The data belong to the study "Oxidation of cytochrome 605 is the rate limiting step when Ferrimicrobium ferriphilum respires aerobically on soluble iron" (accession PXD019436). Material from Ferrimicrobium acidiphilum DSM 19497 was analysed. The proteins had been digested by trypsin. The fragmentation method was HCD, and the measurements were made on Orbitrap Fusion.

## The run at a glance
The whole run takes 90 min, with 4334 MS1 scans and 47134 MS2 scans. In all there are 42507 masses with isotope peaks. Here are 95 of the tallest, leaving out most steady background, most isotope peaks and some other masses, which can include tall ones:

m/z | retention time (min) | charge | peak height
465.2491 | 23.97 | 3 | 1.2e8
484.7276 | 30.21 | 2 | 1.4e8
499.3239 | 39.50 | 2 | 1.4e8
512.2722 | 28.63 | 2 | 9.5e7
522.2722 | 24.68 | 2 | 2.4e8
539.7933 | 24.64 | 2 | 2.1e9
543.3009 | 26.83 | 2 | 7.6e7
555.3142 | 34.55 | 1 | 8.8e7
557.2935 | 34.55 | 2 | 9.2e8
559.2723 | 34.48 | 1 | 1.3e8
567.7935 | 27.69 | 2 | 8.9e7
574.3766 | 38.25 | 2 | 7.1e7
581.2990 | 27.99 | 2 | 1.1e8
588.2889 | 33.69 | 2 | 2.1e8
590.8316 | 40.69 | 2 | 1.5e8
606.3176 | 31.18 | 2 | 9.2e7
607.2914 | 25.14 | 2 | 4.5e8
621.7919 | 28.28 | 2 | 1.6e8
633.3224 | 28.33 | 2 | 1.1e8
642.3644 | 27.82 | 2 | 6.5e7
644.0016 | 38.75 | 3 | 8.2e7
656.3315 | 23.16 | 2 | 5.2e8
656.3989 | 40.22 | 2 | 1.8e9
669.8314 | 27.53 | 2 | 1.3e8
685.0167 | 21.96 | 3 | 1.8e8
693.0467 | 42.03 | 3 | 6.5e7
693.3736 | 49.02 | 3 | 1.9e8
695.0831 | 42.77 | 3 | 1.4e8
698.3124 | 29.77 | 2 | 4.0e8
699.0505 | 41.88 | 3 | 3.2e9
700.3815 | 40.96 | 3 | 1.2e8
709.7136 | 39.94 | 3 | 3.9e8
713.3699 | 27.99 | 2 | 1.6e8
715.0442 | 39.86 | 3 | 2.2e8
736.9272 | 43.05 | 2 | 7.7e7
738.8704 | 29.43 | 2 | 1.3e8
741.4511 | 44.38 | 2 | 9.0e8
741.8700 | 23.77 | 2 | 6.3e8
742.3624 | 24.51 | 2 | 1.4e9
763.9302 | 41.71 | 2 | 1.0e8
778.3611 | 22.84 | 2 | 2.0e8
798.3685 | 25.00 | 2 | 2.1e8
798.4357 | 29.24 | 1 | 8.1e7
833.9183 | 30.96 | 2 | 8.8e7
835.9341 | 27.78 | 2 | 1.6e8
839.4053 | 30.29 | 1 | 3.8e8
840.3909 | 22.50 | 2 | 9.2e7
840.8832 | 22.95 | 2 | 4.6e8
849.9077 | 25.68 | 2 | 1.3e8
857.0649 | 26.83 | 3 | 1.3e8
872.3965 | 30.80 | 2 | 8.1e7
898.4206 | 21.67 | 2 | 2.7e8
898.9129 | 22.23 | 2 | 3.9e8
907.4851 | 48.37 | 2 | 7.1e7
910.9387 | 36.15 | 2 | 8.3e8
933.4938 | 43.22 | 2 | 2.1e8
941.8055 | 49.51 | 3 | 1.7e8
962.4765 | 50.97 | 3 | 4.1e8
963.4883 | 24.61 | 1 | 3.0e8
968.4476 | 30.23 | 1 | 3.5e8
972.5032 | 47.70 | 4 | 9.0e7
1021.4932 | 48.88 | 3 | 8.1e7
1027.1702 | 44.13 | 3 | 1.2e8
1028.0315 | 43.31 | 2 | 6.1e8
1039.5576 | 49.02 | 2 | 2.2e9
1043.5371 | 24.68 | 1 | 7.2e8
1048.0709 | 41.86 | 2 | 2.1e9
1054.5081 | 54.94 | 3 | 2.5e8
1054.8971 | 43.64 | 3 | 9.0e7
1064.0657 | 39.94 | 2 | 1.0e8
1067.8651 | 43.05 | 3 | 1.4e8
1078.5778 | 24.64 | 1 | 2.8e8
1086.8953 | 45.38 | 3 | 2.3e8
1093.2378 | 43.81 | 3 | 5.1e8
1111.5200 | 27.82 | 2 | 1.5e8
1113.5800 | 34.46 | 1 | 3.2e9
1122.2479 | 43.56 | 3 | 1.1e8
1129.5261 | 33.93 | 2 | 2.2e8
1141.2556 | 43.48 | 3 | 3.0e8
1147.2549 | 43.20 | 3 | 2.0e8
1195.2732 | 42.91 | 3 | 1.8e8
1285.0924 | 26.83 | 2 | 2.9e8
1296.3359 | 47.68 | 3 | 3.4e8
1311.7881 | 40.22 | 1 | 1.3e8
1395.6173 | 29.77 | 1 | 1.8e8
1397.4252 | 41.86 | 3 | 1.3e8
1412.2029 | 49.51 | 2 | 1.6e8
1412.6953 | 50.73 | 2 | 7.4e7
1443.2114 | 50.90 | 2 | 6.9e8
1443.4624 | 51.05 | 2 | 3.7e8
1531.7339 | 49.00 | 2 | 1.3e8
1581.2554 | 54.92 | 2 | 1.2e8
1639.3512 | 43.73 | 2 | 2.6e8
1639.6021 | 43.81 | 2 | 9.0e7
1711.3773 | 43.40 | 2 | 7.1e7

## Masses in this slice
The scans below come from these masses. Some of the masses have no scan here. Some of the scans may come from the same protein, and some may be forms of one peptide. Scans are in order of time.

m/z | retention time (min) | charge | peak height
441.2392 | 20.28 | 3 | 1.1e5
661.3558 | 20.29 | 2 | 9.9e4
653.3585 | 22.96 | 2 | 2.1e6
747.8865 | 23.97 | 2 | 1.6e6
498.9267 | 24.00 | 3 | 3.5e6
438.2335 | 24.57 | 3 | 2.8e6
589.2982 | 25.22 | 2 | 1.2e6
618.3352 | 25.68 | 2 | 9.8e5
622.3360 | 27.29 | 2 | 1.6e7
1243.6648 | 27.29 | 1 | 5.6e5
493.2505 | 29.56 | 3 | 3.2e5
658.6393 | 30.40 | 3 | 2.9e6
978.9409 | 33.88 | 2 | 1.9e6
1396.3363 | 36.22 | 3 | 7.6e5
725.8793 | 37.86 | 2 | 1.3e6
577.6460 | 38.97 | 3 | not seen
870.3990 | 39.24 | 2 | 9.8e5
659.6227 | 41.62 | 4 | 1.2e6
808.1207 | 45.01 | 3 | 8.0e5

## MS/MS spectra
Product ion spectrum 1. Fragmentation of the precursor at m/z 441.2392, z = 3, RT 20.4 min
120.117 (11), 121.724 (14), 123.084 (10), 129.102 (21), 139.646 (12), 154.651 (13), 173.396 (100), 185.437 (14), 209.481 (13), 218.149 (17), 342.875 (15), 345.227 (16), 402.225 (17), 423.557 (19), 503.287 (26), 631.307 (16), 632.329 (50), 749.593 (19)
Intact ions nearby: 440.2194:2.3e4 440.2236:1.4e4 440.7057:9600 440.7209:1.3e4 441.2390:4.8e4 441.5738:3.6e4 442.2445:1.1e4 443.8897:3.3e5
Sequence: KIVM[Oxidation]TTEDGIAK - 90%
Ion assignments:
632.329	y6
503.287	y5
129.102	y1-H2O
218.149	y2

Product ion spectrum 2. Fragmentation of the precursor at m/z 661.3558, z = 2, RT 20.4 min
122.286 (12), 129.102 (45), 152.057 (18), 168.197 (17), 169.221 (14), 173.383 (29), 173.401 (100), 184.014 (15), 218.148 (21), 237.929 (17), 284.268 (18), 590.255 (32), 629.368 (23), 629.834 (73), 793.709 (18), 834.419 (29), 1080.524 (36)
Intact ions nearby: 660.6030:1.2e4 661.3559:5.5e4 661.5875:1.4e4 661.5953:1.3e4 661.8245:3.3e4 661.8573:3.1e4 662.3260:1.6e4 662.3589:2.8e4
Sequence: KIVM[Oxidation]TTEDGIAK - 90%
Ion assignments:
129.102	y1-H2O
1080.524	y10
834.419	y8
218.148	y2

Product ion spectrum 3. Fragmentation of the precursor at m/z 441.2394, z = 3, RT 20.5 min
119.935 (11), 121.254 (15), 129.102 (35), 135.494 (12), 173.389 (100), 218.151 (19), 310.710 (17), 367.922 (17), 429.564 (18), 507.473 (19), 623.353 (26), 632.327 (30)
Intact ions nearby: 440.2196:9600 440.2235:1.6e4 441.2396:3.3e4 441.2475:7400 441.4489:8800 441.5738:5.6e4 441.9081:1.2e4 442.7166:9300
Sequence: KIVM[Oxidation]TTEDGIAK - 60%; alternatively something else - 40%
Ion assignments:
129.102	y1-H2O
632.327	y6
218.151	y2

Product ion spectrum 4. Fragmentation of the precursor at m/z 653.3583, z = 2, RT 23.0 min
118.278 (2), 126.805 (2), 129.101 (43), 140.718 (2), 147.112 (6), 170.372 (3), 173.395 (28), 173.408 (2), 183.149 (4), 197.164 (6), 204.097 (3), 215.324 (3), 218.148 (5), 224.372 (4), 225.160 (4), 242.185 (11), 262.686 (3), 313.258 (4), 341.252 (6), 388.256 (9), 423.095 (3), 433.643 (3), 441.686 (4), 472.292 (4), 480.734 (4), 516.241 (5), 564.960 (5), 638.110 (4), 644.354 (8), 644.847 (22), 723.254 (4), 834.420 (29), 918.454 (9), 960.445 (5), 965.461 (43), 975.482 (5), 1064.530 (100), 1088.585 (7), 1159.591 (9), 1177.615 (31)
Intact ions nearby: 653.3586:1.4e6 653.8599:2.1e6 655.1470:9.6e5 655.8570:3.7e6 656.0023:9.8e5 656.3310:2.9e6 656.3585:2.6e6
Relative to scan 2, the neutral mass is about 16.00 Da lighter. The peaks in common include scan 2's y2 and y8. Moved by the same mass: that scan's y10 to 1064.530.
Sequence: KIVMTTEDGIAK - 99%
Ion assignments:
1064.530	y10
129.101	y1-H2O
965.461	y9
1177.615	y11
834.420	y8
644.847	precursor-NH3++
242.185	b2
388.256	y4
918.454	b8
1159.591	b11
644.354	precursor-H2O++
1088.585	b10
147.112	y1
341.252	b3
218.148	y2
975.482	b9
313.258	a3
472.292	b4
225.160	b2-NH3

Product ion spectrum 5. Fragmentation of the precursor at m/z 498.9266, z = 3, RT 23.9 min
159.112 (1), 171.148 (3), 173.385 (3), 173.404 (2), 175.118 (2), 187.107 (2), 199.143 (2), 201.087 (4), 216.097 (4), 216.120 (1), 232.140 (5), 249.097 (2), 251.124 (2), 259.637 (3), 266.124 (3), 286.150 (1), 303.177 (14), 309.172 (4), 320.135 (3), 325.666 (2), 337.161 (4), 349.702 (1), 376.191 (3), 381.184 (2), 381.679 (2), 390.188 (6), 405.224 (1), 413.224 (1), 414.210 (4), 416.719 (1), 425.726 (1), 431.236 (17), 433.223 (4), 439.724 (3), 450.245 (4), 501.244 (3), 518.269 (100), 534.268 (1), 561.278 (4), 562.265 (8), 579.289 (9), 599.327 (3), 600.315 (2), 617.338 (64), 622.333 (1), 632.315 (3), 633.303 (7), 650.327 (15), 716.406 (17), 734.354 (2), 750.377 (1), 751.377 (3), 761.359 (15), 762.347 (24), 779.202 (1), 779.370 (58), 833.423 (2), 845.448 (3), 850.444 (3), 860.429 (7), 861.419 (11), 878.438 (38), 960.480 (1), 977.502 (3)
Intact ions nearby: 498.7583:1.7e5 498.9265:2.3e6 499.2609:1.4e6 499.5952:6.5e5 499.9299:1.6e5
Sequence: QHALEAEVVSQAGR - 99%
Ion assignments:
518.269	y5
617.338	y6
779.370	b7
878.438	b8
762.347	b7-NH3
716.406	y7
431.236	y4
761.359	b7-H2O
650.327	b6
303.177	y3
861.419	b8-NH3
579.289	b5
562.265	b5-NH3
633.303	b6-NH3
860.429	b8-H2O
390.188	b7++
232.140	y2
561.278	b5-H2O
433.223	b4-NH3
414.210	y4-NH3
216.097	internal SQ
450.245	b4
201.087	internal EA
337.161	b3
309.172	y6++
501.244	y5-NH3
266.124	b2
632.315	b12++
850.444	a8
599.327	y6-H2O
320.135	b3-NH3
171.148	internal VV-CO
259.637	y5++
439.724	b8++
977.502	b9
845.448	y8
751.377	a7
249.097	b2-NH3
175.118	y1
381.184	b7-H2O++
251.124	y5-NH3++
199.143	internal VV
325.666	b6++
187.107	internal VS
600.315	y6-NH3
381.679	b7-NH3++
413.224	y4-H2O
216.120	y4++
286.150	y3-NH3
960.480	b9-NH3
159.112	internal VS-CO
622.333	a6
349.702	y7-H2O++

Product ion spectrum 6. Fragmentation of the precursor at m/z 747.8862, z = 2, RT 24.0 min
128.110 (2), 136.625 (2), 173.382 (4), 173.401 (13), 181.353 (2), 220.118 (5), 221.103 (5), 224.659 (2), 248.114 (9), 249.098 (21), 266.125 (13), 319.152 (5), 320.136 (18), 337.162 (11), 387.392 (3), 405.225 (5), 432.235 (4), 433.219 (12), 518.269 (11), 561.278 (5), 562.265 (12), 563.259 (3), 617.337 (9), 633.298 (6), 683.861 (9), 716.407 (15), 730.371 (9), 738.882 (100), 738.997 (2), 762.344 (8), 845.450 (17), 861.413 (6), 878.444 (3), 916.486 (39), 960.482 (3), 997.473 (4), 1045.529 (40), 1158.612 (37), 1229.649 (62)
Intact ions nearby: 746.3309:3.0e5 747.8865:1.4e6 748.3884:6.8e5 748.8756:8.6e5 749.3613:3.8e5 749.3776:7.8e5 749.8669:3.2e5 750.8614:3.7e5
Same neutral mass as scan 5, at another charge and at about the same time. Shared peaks include that scan's b2, b3, b8, y5, y6, y7 and y8.
Sequence: QHALEAEVVSQAGR - 99%
Ion assignments:
738.882	precursor-H2O++
1229.649	y12
1045.529	y10
916.486	y9
1158.612	y11
249.098	b2-NH3
320.136	b3-NH3
845.450	y8
716.407	y7
266.125	b2
433.219	b4-NH3
562.265	b5-NH3
518.269	y5
337.162	b3
617.337	y6
248.114	b2-H2O
683.861	y13++
762.344	b7-NH3
633.298	b6-NH3
861.413	b8-NH3
561.278	b5-H2O
319.152	b3-H2O
432.235	b4-H2O
960.482	b9-NH3
878.444	b8

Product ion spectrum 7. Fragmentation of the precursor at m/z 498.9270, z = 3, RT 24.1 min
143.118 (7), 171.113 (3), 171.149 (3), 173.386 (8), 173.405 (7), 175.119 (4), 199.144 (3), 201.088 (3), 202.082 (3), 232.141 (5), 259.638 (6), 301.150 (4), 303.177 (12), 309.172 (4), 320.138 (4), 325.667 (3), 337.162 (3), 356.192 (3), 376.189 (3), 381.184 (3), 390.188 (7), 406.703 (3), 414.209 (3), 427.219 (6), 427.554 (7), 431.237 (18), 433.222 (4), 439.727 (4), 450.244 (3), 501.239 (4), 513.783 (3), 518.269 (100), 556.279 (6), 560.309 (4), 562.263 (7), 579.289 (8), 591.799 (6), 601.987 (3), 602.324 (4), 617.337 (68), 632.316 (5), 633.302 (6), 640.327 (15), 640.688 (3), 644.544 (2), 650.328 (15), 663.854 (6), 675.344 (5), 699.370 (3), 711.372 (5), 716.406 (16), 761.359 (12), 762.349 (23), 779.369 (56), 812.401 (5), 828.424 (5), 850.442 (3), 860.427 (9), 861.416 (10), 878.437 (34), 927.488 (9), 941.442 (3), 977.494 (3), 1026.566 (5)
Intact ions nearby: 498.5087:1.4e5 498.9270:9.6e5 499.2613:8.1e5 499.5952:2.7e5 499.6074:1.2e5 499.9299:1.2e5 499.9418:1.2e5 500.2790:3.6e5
The same precursor as scan 5 and at about the same time. The peaks in common include that scan's y2, y3, y4, y5, y5++, y6, y6++ and y7.
Sequence: QHALEAEVVSQAGR - 99%
Ion assignments:
518.269	y5
617.337	y6
779.369	b7
878.437	b8
762.349	b7-NH3
431.237	y4
716.406	y7
650.328	b6
761.359	b7-H2O
303.177	y3
861.416	b8-NH3
860.427	b8-H2O
579.289	b5
390.188	b7++
562.263	b5-NH3
259.638	y5++
633.302	b6-NH3
675.344	y13-NH3++
828.424	y8-NH3
232.141	y2
632.316	b12++
433.222	b4-NH3
175.119	y1
320.138	b3-NH3
501.239	y5-NH3
439.727	b8++
309.172	y6++
201.088	internal EA
171.149	internal VV-CO
325.667	b6++
414.209	y4-NH3
337.162	b3
450.244	b4
199.144	internal VV
381.184	b7-H2O++
850.442	a8

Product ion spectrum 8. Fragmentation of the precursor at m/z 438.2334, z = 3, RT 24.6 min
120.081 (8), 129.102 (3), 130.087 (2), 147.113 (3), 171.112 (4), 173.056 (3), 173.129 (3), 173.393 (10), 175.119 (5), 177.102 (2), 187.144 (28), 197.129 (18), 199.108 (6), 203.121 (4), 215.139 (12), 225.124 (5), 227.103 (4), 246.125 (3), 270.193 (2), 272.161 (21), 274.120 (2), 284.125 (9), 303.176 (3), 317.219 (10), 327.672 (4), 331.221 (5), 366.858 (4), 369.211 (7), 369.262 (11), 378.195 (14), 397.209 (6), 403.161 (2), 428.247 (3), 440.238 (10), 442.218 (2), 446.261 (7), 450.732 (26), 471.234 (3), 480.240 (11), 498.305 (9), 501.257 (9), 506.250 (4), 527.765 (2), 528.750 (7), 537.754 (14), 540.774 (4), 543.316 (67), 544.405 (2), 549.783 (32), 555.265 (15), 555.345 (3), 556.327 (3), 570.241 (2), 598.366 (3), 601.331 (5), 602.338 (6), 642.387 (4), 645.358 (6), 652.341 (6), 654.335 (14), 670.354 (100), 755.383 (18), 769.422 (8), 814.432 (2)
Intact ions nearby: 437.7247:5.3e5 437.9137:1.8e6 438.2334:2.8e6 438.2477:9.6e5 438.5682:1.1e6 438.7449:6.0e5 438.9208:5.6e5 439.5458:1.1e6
Sequence: TLPTPELDDRR - 99%
Ion assignments:
549.783	y9++
187.144	a2
450.732	y7++
197.129	b2-H2O
215.139	b2
501.257	y8++
331.221	y2
175.119	y1
540.774	y9-H2O++
366.858	y9+++
570.241	internal PELDD
442.218	y7-NH3++
Probable co-eluting peptide: RIVEGDVPEGLK/3 at m/z 437.91, with y1 147.113, b2 270.193, y3 317.219, b3 369.262, y4 446.261, b4 498.305, y5 543.316, y6 642.387, b6 670.354, b7 769.422, y8 814.432

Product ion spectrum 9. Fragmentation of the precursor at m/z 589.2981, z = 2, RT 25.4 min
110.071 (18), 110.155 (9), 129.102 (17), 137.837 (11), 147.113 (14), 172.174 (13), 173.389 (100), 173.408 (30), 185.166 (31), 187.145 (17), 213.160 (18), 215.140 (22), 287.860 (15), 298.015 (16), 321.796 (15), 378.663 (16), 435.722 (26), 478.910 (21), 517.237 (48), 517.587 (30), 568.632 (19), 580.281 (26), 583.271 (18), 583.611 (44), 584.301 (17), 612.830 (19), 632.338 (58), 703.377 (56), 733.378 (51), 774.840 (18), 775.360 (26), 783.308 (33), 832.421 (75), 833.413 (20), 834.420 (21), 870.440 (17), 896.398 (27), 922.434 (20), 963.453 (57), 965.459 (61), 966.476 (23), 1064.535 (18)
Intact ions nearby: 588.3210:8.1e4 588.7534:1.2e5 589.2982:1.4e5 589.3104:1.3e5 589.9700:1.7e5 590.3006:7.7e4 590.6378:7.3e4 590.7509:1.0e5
Sequence: LTMEASAEVAR - 90%
Ion assignments:
832.421	y8
632.338	y6
963.453	y9
703.377	y7
215.140	b2
187.145	a2

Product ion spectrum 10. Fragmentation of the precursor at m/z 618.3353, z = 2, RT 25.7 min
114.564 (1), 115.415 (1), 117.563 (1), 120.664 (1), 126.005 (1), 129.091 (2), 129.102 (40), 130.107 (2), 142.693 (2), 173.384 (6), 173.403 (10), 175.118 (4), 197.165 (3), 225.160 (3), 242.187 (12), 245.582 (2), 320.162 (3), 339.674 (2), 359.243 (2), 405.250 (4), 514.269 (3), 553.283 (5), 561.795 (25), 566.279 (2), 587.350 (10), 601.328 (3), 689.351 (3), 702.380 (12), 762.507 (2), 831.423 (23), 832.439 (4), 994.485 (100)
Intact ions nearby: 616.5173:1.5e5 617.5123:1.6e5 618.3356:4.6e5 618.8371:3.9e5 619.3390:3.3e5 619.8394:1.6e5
Sequence: KIATFEGDAGVK - 60%; alternatively something else - 40%
Ion assignments:
994.485	y10
129.102	y1-H2O
242.187	b2
225.160	b2-NH3
320.162	internal ATF
130.107	y1-H2O iso1

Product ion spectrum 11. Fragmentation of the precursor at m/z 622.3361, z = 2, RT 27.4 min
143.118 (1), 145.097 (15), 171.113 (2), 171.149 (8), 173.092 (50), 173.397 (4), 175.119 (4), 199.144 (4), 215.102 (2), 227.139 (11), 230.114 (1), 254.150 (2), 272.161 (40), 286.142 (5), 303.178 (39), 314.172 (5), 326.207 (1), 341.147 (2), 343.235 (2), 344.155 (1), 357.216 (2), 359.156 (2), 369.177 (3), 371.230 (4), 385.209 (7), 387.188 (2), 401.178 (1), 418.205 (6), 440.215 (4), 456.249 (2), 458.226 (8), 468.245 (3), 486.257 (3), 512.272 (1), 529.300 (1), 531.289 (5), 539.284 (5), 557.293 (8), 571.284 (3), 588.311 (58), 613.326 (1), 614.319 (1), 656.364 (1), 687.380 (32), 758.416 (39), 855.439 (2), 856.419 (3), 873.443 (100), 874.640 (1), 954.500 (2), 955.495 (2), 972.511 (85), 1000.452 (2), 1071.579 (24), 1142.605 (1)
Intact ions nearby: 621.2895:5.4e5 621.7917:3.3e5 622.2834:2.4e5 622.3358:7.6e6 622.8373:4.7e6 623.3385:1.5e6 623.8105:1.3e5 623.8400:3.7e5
Sequence: TAVVDAVGIDQR - 99%
Ion assignments:
873.443	y8
972.511	y9
588.311	y5
173.092	b2
272.161	b3
758.416	y7
303.178	y2
687.380	y6
1071.579	y10
145.097	a2
557.293	b6
171.149	internal VV-CO
385.209	internal AVVD
418.205	y3
286.142	internal VDA
539.284	b6-H2O
531.289	y4
314.172	internal VVD
371.230	b4
199.144	internal VV
175.119	y1
486.257	b5
468.245	b5-H2O
856.419	y8-NH3
571.284	y5-NH3
343.235	a4
254.150	b3-H2O
855.439	y8-H2O
171.113	internal AV
954.500	y9-H2O
215.102	internal VD
656.364	b7
529.300	a6
401.178	y3-NH3
613.326	precursor-H2O++
143.118	internal AV-CO

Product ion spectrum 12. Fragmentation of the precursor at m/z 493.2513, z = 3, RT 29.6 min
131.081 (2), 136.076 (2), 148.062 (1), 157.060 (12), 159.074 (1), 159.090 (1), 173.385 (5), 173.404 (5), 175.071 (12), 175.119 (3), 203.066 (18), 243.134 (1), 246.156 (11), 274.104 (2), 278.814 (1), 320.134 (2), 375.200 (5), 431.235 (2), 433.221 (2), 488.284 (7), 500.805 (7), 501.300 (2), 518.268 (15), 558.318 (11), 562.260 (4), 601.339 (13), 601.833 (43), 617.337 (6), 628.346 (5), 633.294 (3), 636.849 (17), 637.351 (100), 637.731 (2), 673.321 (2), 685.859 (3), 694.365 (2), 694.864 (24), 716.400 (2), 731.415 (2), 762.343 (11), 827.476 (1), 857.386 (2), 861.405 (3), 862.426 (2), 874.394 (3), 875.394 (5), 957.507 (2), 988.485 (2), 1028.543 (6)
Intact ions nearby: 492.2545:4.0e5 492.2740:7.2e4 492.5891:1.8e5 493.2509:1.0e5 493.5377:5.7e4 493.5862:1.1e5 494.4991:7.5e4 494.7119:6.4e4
Relative to scan 6, this peptide measures about 17.03 Da lighter. The peaks in common include that scan's y5, y6 and y7. Shifted by that mass: that scan's b3 to 320.134, b8 to 861.405.
Sequence: [Gln->pyro-Glu]-QHALEAEVVSQAGR - 90%
Ion assignments:
518.268	y5
762.343	b7
617.337	y6
562.260	b5
861.405	b8
633.294	b6
175.119	y1
431.235	y4
716.400	y7
433.221	b4
320.134	b3
Probable co-eluting peptide: SDASDRLELLEAR/3 at m/z 492.25, with b2 203.066, y2 246.156, b3 274.104, y3 375.200, y4 488.284, b8 874.394

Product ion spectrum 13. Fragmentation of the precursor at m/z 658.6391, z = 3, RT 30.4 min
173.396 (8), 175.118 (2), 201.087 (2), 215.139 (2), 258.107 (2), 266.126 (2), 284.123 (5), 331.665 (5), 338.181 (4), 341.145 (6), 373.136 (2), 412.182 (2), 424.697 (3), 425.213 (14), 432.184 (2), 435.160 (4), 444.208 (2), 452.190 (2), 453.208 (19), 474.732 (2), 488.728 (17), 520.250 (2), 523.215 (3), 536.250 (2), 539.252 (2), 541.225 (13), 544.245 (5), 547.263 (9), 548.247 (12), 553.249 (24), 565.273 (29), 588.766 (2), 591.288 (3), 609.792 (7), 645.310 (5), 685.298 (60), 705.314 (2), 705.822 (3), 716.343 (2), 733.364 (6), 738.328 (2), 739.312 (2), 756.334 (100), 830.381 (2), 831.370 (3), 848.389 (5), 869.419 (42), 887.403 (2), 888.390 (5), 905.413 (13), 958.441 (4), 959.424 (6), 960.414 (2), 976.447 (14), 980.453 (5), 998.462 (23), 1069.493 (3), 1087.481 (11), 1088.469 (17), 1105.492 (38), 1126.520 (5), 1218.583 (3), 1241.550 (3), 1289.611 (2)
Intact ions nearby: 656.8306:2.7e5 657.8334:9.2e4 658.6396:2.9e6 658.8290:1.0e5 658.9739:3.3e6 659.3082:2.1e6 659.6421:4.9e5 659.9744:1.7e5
Sequence: QHGEIPADGAEIAMESYR - 99%
Ion assignments:
756.334	y6
685.298	y5
869.419	y7
1105.492	b11
565.273	b5
553.249	b11++
998.462	y8
453.208	b9++
488.728	b10++
1088.469	b11-NH3
425.213	y3
976.447	b10
905.413	b9
541.225	internal PADGAE
548.247	b5-NH3
1087.481	b11-H2O
547.263	b5-H2O
609.792	b12++
341.145	internal PADG
959.424	b10-NH3
733.364	b7
645.310	b13++
888.390	b9-NH3
331.665	b6++
544.245	b11-H2O++
284.123	internal PAD
848.389	b8
980.453	y8-H2O
1126.520	y10
435.160	b4-NH3
338.181	y2
958.441	b10-H2O
831.370	b8-NH3
1218.583	b12
1241.550	y11
424.697	b8++
1069.493	y9
175.118	y1
830.381	b8-H2O
452.190	b4
536.250	y4-H2O
201.087	internal AE
258.107	internal GAE
444.208	b9-H2O++
1289.611	b13
412.182	internal PADGA
738.328	y6-H2O
887.403	b9-H2O
716.343	b7-NH3
739.312	y6-NH3
266.126	b2
373.136	internal DGAE

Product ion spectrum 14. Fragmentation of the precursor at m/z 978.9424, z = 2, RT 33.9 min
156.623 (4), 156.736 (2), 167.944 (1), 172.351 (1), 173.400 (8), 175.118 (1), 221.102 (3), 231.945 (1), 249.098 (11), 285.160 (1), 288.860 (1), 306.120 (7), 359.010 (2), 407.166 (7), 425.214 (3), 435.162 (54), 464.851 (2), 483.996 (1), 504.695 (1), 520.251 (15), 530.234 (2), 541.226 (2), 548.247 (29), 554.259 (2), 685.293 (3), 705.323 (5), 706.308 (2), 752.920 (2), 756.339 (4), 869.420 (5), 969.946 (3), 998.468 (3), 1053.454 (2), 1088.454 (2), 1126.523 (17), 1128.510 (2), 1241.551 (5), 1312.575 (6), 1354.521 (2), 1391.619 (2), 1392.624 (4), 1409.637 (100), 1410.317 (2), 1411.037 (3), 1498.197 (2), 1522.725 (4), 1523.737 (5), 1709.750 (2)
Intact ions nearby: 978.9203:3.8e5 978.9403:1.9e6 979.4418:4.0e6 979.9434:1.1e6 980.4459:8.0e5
Compared with scan 13, this peptide measures about 17.03 Da lighter. Shared peaks include scan 13's y1, y3, y5, y6, y7, y8, y10 and y11. Moved by the same mass: scan 13's b2 to 249.098, b4 to 435.162, b5 to 548.247, b11 to 1088.454.
Sequence: [Gln->pyro-Glu]-QHGEIPADGAEIAMESYR - 99%
Ion assignments:
1409.637	y13
435.162	b4
548.247	b5
1126.523	y10
520.251	a5
249.098	b2
407.166	a4
306.120	b3
1312.575	y12
1241.551	y11
705.323	y13++
869.420	y7
1523.737	y14 iso1
1522.725	y14
756.339	y6
1392.624	y13-NH3
221.102	a2
685.293	y5
998.468	y8
969.946	precursor-H2O++
425.214	y3
1088.454	b11
1391.619	y13-H2O
554.259	y4
541.226	internal PADGAE
530.234	b5-H2O
175.118	y1

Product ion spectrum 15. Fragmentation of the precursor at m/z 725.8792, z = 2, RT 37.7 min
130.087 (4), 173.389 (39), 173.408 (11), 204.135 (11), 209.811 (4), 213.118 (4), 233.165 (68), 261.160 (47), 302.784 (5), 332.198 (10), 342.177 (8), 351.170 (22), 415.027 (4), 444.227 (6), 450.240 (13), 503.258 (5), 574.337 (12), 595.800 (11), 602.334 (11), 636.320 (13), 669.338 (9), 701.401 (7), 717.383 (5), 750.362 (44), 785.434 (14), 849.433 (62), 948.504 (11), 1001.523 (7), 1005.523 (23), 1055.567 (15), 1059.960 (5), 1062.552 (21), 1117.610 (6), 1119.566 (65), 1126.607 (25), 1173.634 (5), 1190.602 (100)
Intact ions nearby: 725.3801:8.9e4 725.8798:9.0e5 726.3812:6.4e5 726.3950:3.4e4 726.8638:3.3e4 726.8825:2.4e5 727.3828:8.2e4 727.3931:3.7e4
Sequence: LFAGGGVVNWVM[Oxidation]GK - 99%
Ion assignments:
1190.602	y12
233.165	a2
1119.566	y11
849.433	y7
261.160	b2
750.362	y6
1126.607	y12-CH4SO
1005.523	y9
351.170	y3
1062.552	y10
1055.567	y11-CH4SO
785.434	y7-CH4SO
450.240	y4
636.320	y5
574.337	a7
602.334	b7
204.135	y2
595.800	y12++
948.504	y8
332.198	b3
669.338	y13++
701.401	b8
1001.523	b10
503.258	b6
130.087	y1-NH3

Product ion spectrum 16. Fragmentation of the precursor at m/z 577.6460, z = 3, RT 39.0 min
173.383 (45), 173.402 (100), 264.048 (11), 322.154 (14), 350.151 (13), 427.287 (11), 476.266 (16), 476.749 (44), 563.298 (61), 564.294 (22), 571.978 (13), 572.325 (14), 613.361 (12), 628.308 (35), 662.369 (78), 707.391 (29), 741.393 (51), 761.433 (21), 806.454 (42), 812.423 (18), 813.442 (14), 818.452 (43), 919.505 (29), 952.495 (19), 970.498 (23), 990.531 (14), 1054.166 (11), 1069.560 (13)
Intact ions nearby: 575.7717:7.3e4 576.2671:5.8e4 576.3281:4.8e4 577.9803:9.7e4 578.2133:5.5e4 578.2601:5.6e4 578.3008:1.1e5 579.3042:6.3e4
Sequence: HYVLDLATGVVSFGPR - 99%
Ion assignments:
662.369	y6
563.298	y5
741.393	b6
476.749	b9-H2O++
818.452	y8
628.308	b5
707.391	y14-NH3++
919.505	y9
970.498	b9
761.433	y7
952.495	b9-H2O
812.423	b7
476.266	y4
990.531	y10
1069.560	b10
571.978	precursor-NH3+++

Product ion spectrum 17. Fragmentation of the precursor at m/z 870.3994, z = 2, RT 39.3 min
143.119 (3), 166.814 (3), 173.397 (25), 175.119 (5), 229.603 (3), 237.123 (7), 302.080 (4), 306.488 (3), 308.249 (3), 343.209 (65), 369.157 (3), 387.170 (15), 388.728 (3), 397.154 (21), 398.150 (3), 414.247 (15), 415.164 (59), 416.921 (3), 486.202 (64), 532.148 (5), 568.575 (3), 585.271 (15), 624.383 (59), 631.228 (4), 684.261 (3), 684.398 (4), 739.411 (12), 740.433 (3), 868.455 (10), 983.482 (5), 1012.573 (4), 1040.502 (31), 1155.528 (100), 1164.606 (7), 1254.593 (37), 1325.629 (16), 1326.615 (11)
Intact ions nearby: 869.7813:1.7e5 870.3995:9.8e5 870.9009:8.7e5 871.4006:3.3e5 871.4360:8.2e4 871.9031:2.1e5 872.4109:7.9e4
Sequence: C[Pyro-carbamidomethyl]ASLAVDGDEDPLAPAR - 70%; alternatively something else - 30%
Ion assignments:
1155.528	y11
343.209	y3
486.202	b5
415.164	b4
624.383	y6
1254.593	y12
1040.502	y10
397.154	b4-H2O
1325.629	y13
585.271	b6
387.170	a4
414.247	y4
739.411	y7
868.455	y8
983.482	y9
175.119	y1
302.080	b3

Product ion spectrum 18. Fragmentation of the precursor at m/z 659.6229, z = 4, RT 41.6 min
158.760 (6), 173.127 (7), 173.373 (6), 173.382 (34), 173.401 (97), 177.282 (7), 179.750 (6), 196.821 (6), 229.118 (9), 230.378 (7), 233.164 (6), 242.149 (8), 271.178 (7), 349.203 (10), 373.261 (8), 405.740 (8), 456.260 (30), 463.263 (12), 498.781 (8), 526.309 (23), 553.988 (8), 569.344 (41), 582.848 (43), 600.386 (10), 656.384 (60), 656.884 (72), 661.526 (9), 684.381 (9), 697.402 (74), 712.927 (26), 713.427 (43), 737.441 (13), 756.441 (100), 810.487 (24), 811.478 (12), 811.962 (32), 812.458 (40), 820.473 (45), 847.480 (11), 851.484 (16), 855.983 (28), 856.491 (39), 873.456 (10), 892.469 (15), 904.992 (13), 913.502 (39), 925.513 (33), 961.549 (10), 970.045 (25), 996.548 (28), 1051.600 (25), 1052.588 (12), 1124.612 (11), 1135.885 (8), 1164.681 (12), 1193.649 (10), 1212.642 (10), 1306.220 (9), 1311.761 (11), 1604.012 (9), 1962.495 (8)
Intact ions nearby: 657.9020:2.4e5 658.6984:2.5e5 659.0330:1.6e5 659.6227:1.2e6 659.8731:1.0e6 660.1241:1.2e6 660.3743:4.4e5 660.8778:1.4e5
Sequence: GREILQLDAQSLFLSLNHQVVVR - 99%
Ion assignments:
756.441	y13++
697.402	b6
656.884	y11++ iso1
656.384	y11++
820.473	y14++
713.427	y12++ iso1
582.848	y10++
569.344	b5
812.458	y14-NH3++ iso1
856.491	y15++ iso1
913.502	y16++
925.513	b8
811.962	y14-NH3++
456.260	b4
996.548	b9
855.983	y15++
712.927	y12++
970.045	y17++
1051.600	y9
810.487	b7
526.309	y9++
851.484	y7
904.992	y16-NH3++
737.441	y6
1164.681	y10
463.263	b8++
811.478	y14-H2O++
1311.761	y11
1124.612	b10
847.480	y15-NH3++
349.203	b6++
1193.649	b11-H2O
600.386	y5
229.118	internal LD
242.149	internal LQ
373.261	y3
498.781	b9++
405.740	b7++

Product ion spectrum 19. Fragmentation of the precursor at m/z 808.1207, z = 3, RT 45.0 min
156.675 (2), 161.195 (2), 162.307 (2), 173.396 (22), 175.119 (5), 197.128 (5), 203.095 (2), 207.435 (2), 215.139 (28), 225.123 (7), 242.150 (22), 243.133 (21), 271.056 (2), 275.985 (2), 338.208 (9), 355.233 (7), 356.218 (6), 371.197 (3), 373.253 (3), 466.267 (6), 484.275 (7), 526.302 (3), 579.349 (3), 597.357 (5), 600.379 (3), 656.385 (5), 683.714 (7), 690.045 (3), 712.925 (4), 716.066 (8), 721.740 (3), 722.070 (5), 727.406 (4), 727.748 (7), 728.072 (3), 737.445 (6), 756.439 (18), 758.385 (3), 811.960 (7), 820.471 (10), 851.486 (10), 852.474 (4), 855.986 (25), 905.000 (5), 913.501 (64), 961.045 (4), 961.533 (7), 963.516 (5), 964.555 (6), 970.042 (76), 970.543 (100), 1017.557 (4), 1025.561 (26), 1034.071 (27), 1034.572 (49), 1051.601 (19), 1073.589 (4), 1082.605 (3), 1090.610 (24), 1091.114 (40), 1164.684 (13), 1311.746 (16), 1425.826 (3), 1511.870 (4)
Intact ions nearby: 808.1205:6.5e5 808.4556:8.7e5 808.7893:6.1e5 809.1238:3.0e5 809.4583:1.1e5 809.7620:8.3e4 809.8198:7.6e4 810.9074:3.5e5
Relative to scan 18, this peptide measures about 213.12 Da lighter. The peaks in common include scan 18's y11, y11++, y12++, y13++, y14++, y15++, y16++ and y17++. Moved by the same mass: that scan's b4 to 243.133 (b2 here), b5 to 356.218 (b3 here), b6 to 484.275 (b4 here), b7 to 597.357 (b5 here).
Sequence: EILQLDAQSLFLSLNHQVVVR - 99%
Ion assignments:
970.543	y17++ iso1
970.042	y17++
913.501	y16++
1034.572	y9-NH3
1091.114	y19++ iso1
215.139	a2
1034.071	y18++
1025.561	b18++
855.986	y15++
1090.610	y19++
242.150	internal LQ
243.133	b2
1051.601	y9
756.439	y13++
1311.746	y11
1164.684	y10
851.486	y7
820.471	y14++
338.208	b3-H2O
484.275	b4
225.123	b2-H2O
811.960	y14-NH3++
961.533	y17-NH3++
355.233	internal ILQ
466.267	b4-H2O
964.555	y8
356.218	b3
737.445	y6
175.119	y1
597.357	b5
656.385	y11++
905.000	y16-NH3++
712.925	y12++
1511.870	y13
727.406	y19+++
961.045	y17-H2O++
579.349	b5-H2O
526.302	y9++
600.379	y5
373.253	y3

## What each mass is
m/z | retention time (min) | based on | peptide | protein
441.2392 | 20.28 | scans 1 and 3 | KIVM[Oxidation]TTEDGIAK | secA
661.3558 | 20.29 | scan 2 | KIVM[Oxidation]TTEDGIAK | secA
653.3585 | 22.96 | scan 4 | KIVMTTEDGIAK | secA
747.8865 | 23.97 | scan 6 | QHALEAEVVSQAGR | secA
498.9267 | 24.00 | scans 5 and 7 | QHALEAEVVSQAGR | secA
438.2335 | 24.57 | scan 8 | TLPTPELDDRR | Baseplate J-like protein (A0A0D8FY67)
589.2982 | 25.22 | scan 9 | LTMEASAEVAR | Baseplate J-like protein (A0A0D8FY67)
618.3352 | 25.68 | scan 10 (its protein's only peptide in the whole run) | KIATFEGDAGVK (uncertain) | Transposase DDE domain-containing protein (A0A0D8FTS8), if the peptide is right (rests on one peptide)
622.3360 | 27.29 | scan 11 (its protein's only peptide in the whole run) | TAVVDAVGIDQR | pyrR (rests on one peptide)
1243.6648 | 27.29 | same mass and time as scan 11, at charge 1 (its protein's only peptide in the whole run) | TAVVDAVGIDQR | pyrR (rests on one peptide)
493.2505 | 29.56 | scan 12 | [Gln->pyro-Glu]-QHALEAEVVSQAGR | secA
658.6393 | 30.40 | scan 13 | QHGEIPADGAEIAMESYR | Baseplate J-like protein (A0A0D8FY67)
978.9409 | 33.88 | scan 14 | [Gln->pyro-Glu]-QHGEIPADGAEIAMESYR | Baseplate J-like protein (A0A0D8FY67)
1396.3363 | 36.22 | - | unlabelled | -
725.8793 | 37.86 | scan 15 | LFAGGGVVNWVM[Oxidation]GK | secA
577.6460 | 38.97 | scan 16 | HYVLDLATGVVSFGPR | Baseplate J-like protein (A0A0D8FY67)
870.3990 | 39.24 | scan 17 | C[Pyro-carbamidomethyl]ASLAVDGDEDPLAPAR (uncertain) | secA, if the peptide is right
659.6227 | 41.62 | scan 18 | GREILQLDAQSLFLSLNHQVVVR | Baseplate J-like protein (A0A0D8FY67)
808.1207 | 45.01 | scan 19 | EILQLDAQSLFLSLNHQVVVR | Baseplate J-like protein (A0A0D8FY67)

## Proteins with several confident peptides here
- Scans 1, 2, 4, 5, 6, 7, 12 and 15: 3 peptides of Protein translocase subunit SecA (secA, A0A0D8FVV7). These scans cover residues 258-269, 464-477 and 591-604 of its 912 residues. Scans 3 and 17 may belong here too.
- Scans 8, 9, 13, 14, 16, 18 and 19: 6 peptides of Baseplate J-like protein (FEAC_09190, A0A0D8FY67). These scans cover residues 2-12, 356-371, 381-398, 466-476 and 627-649 of its 649 residues.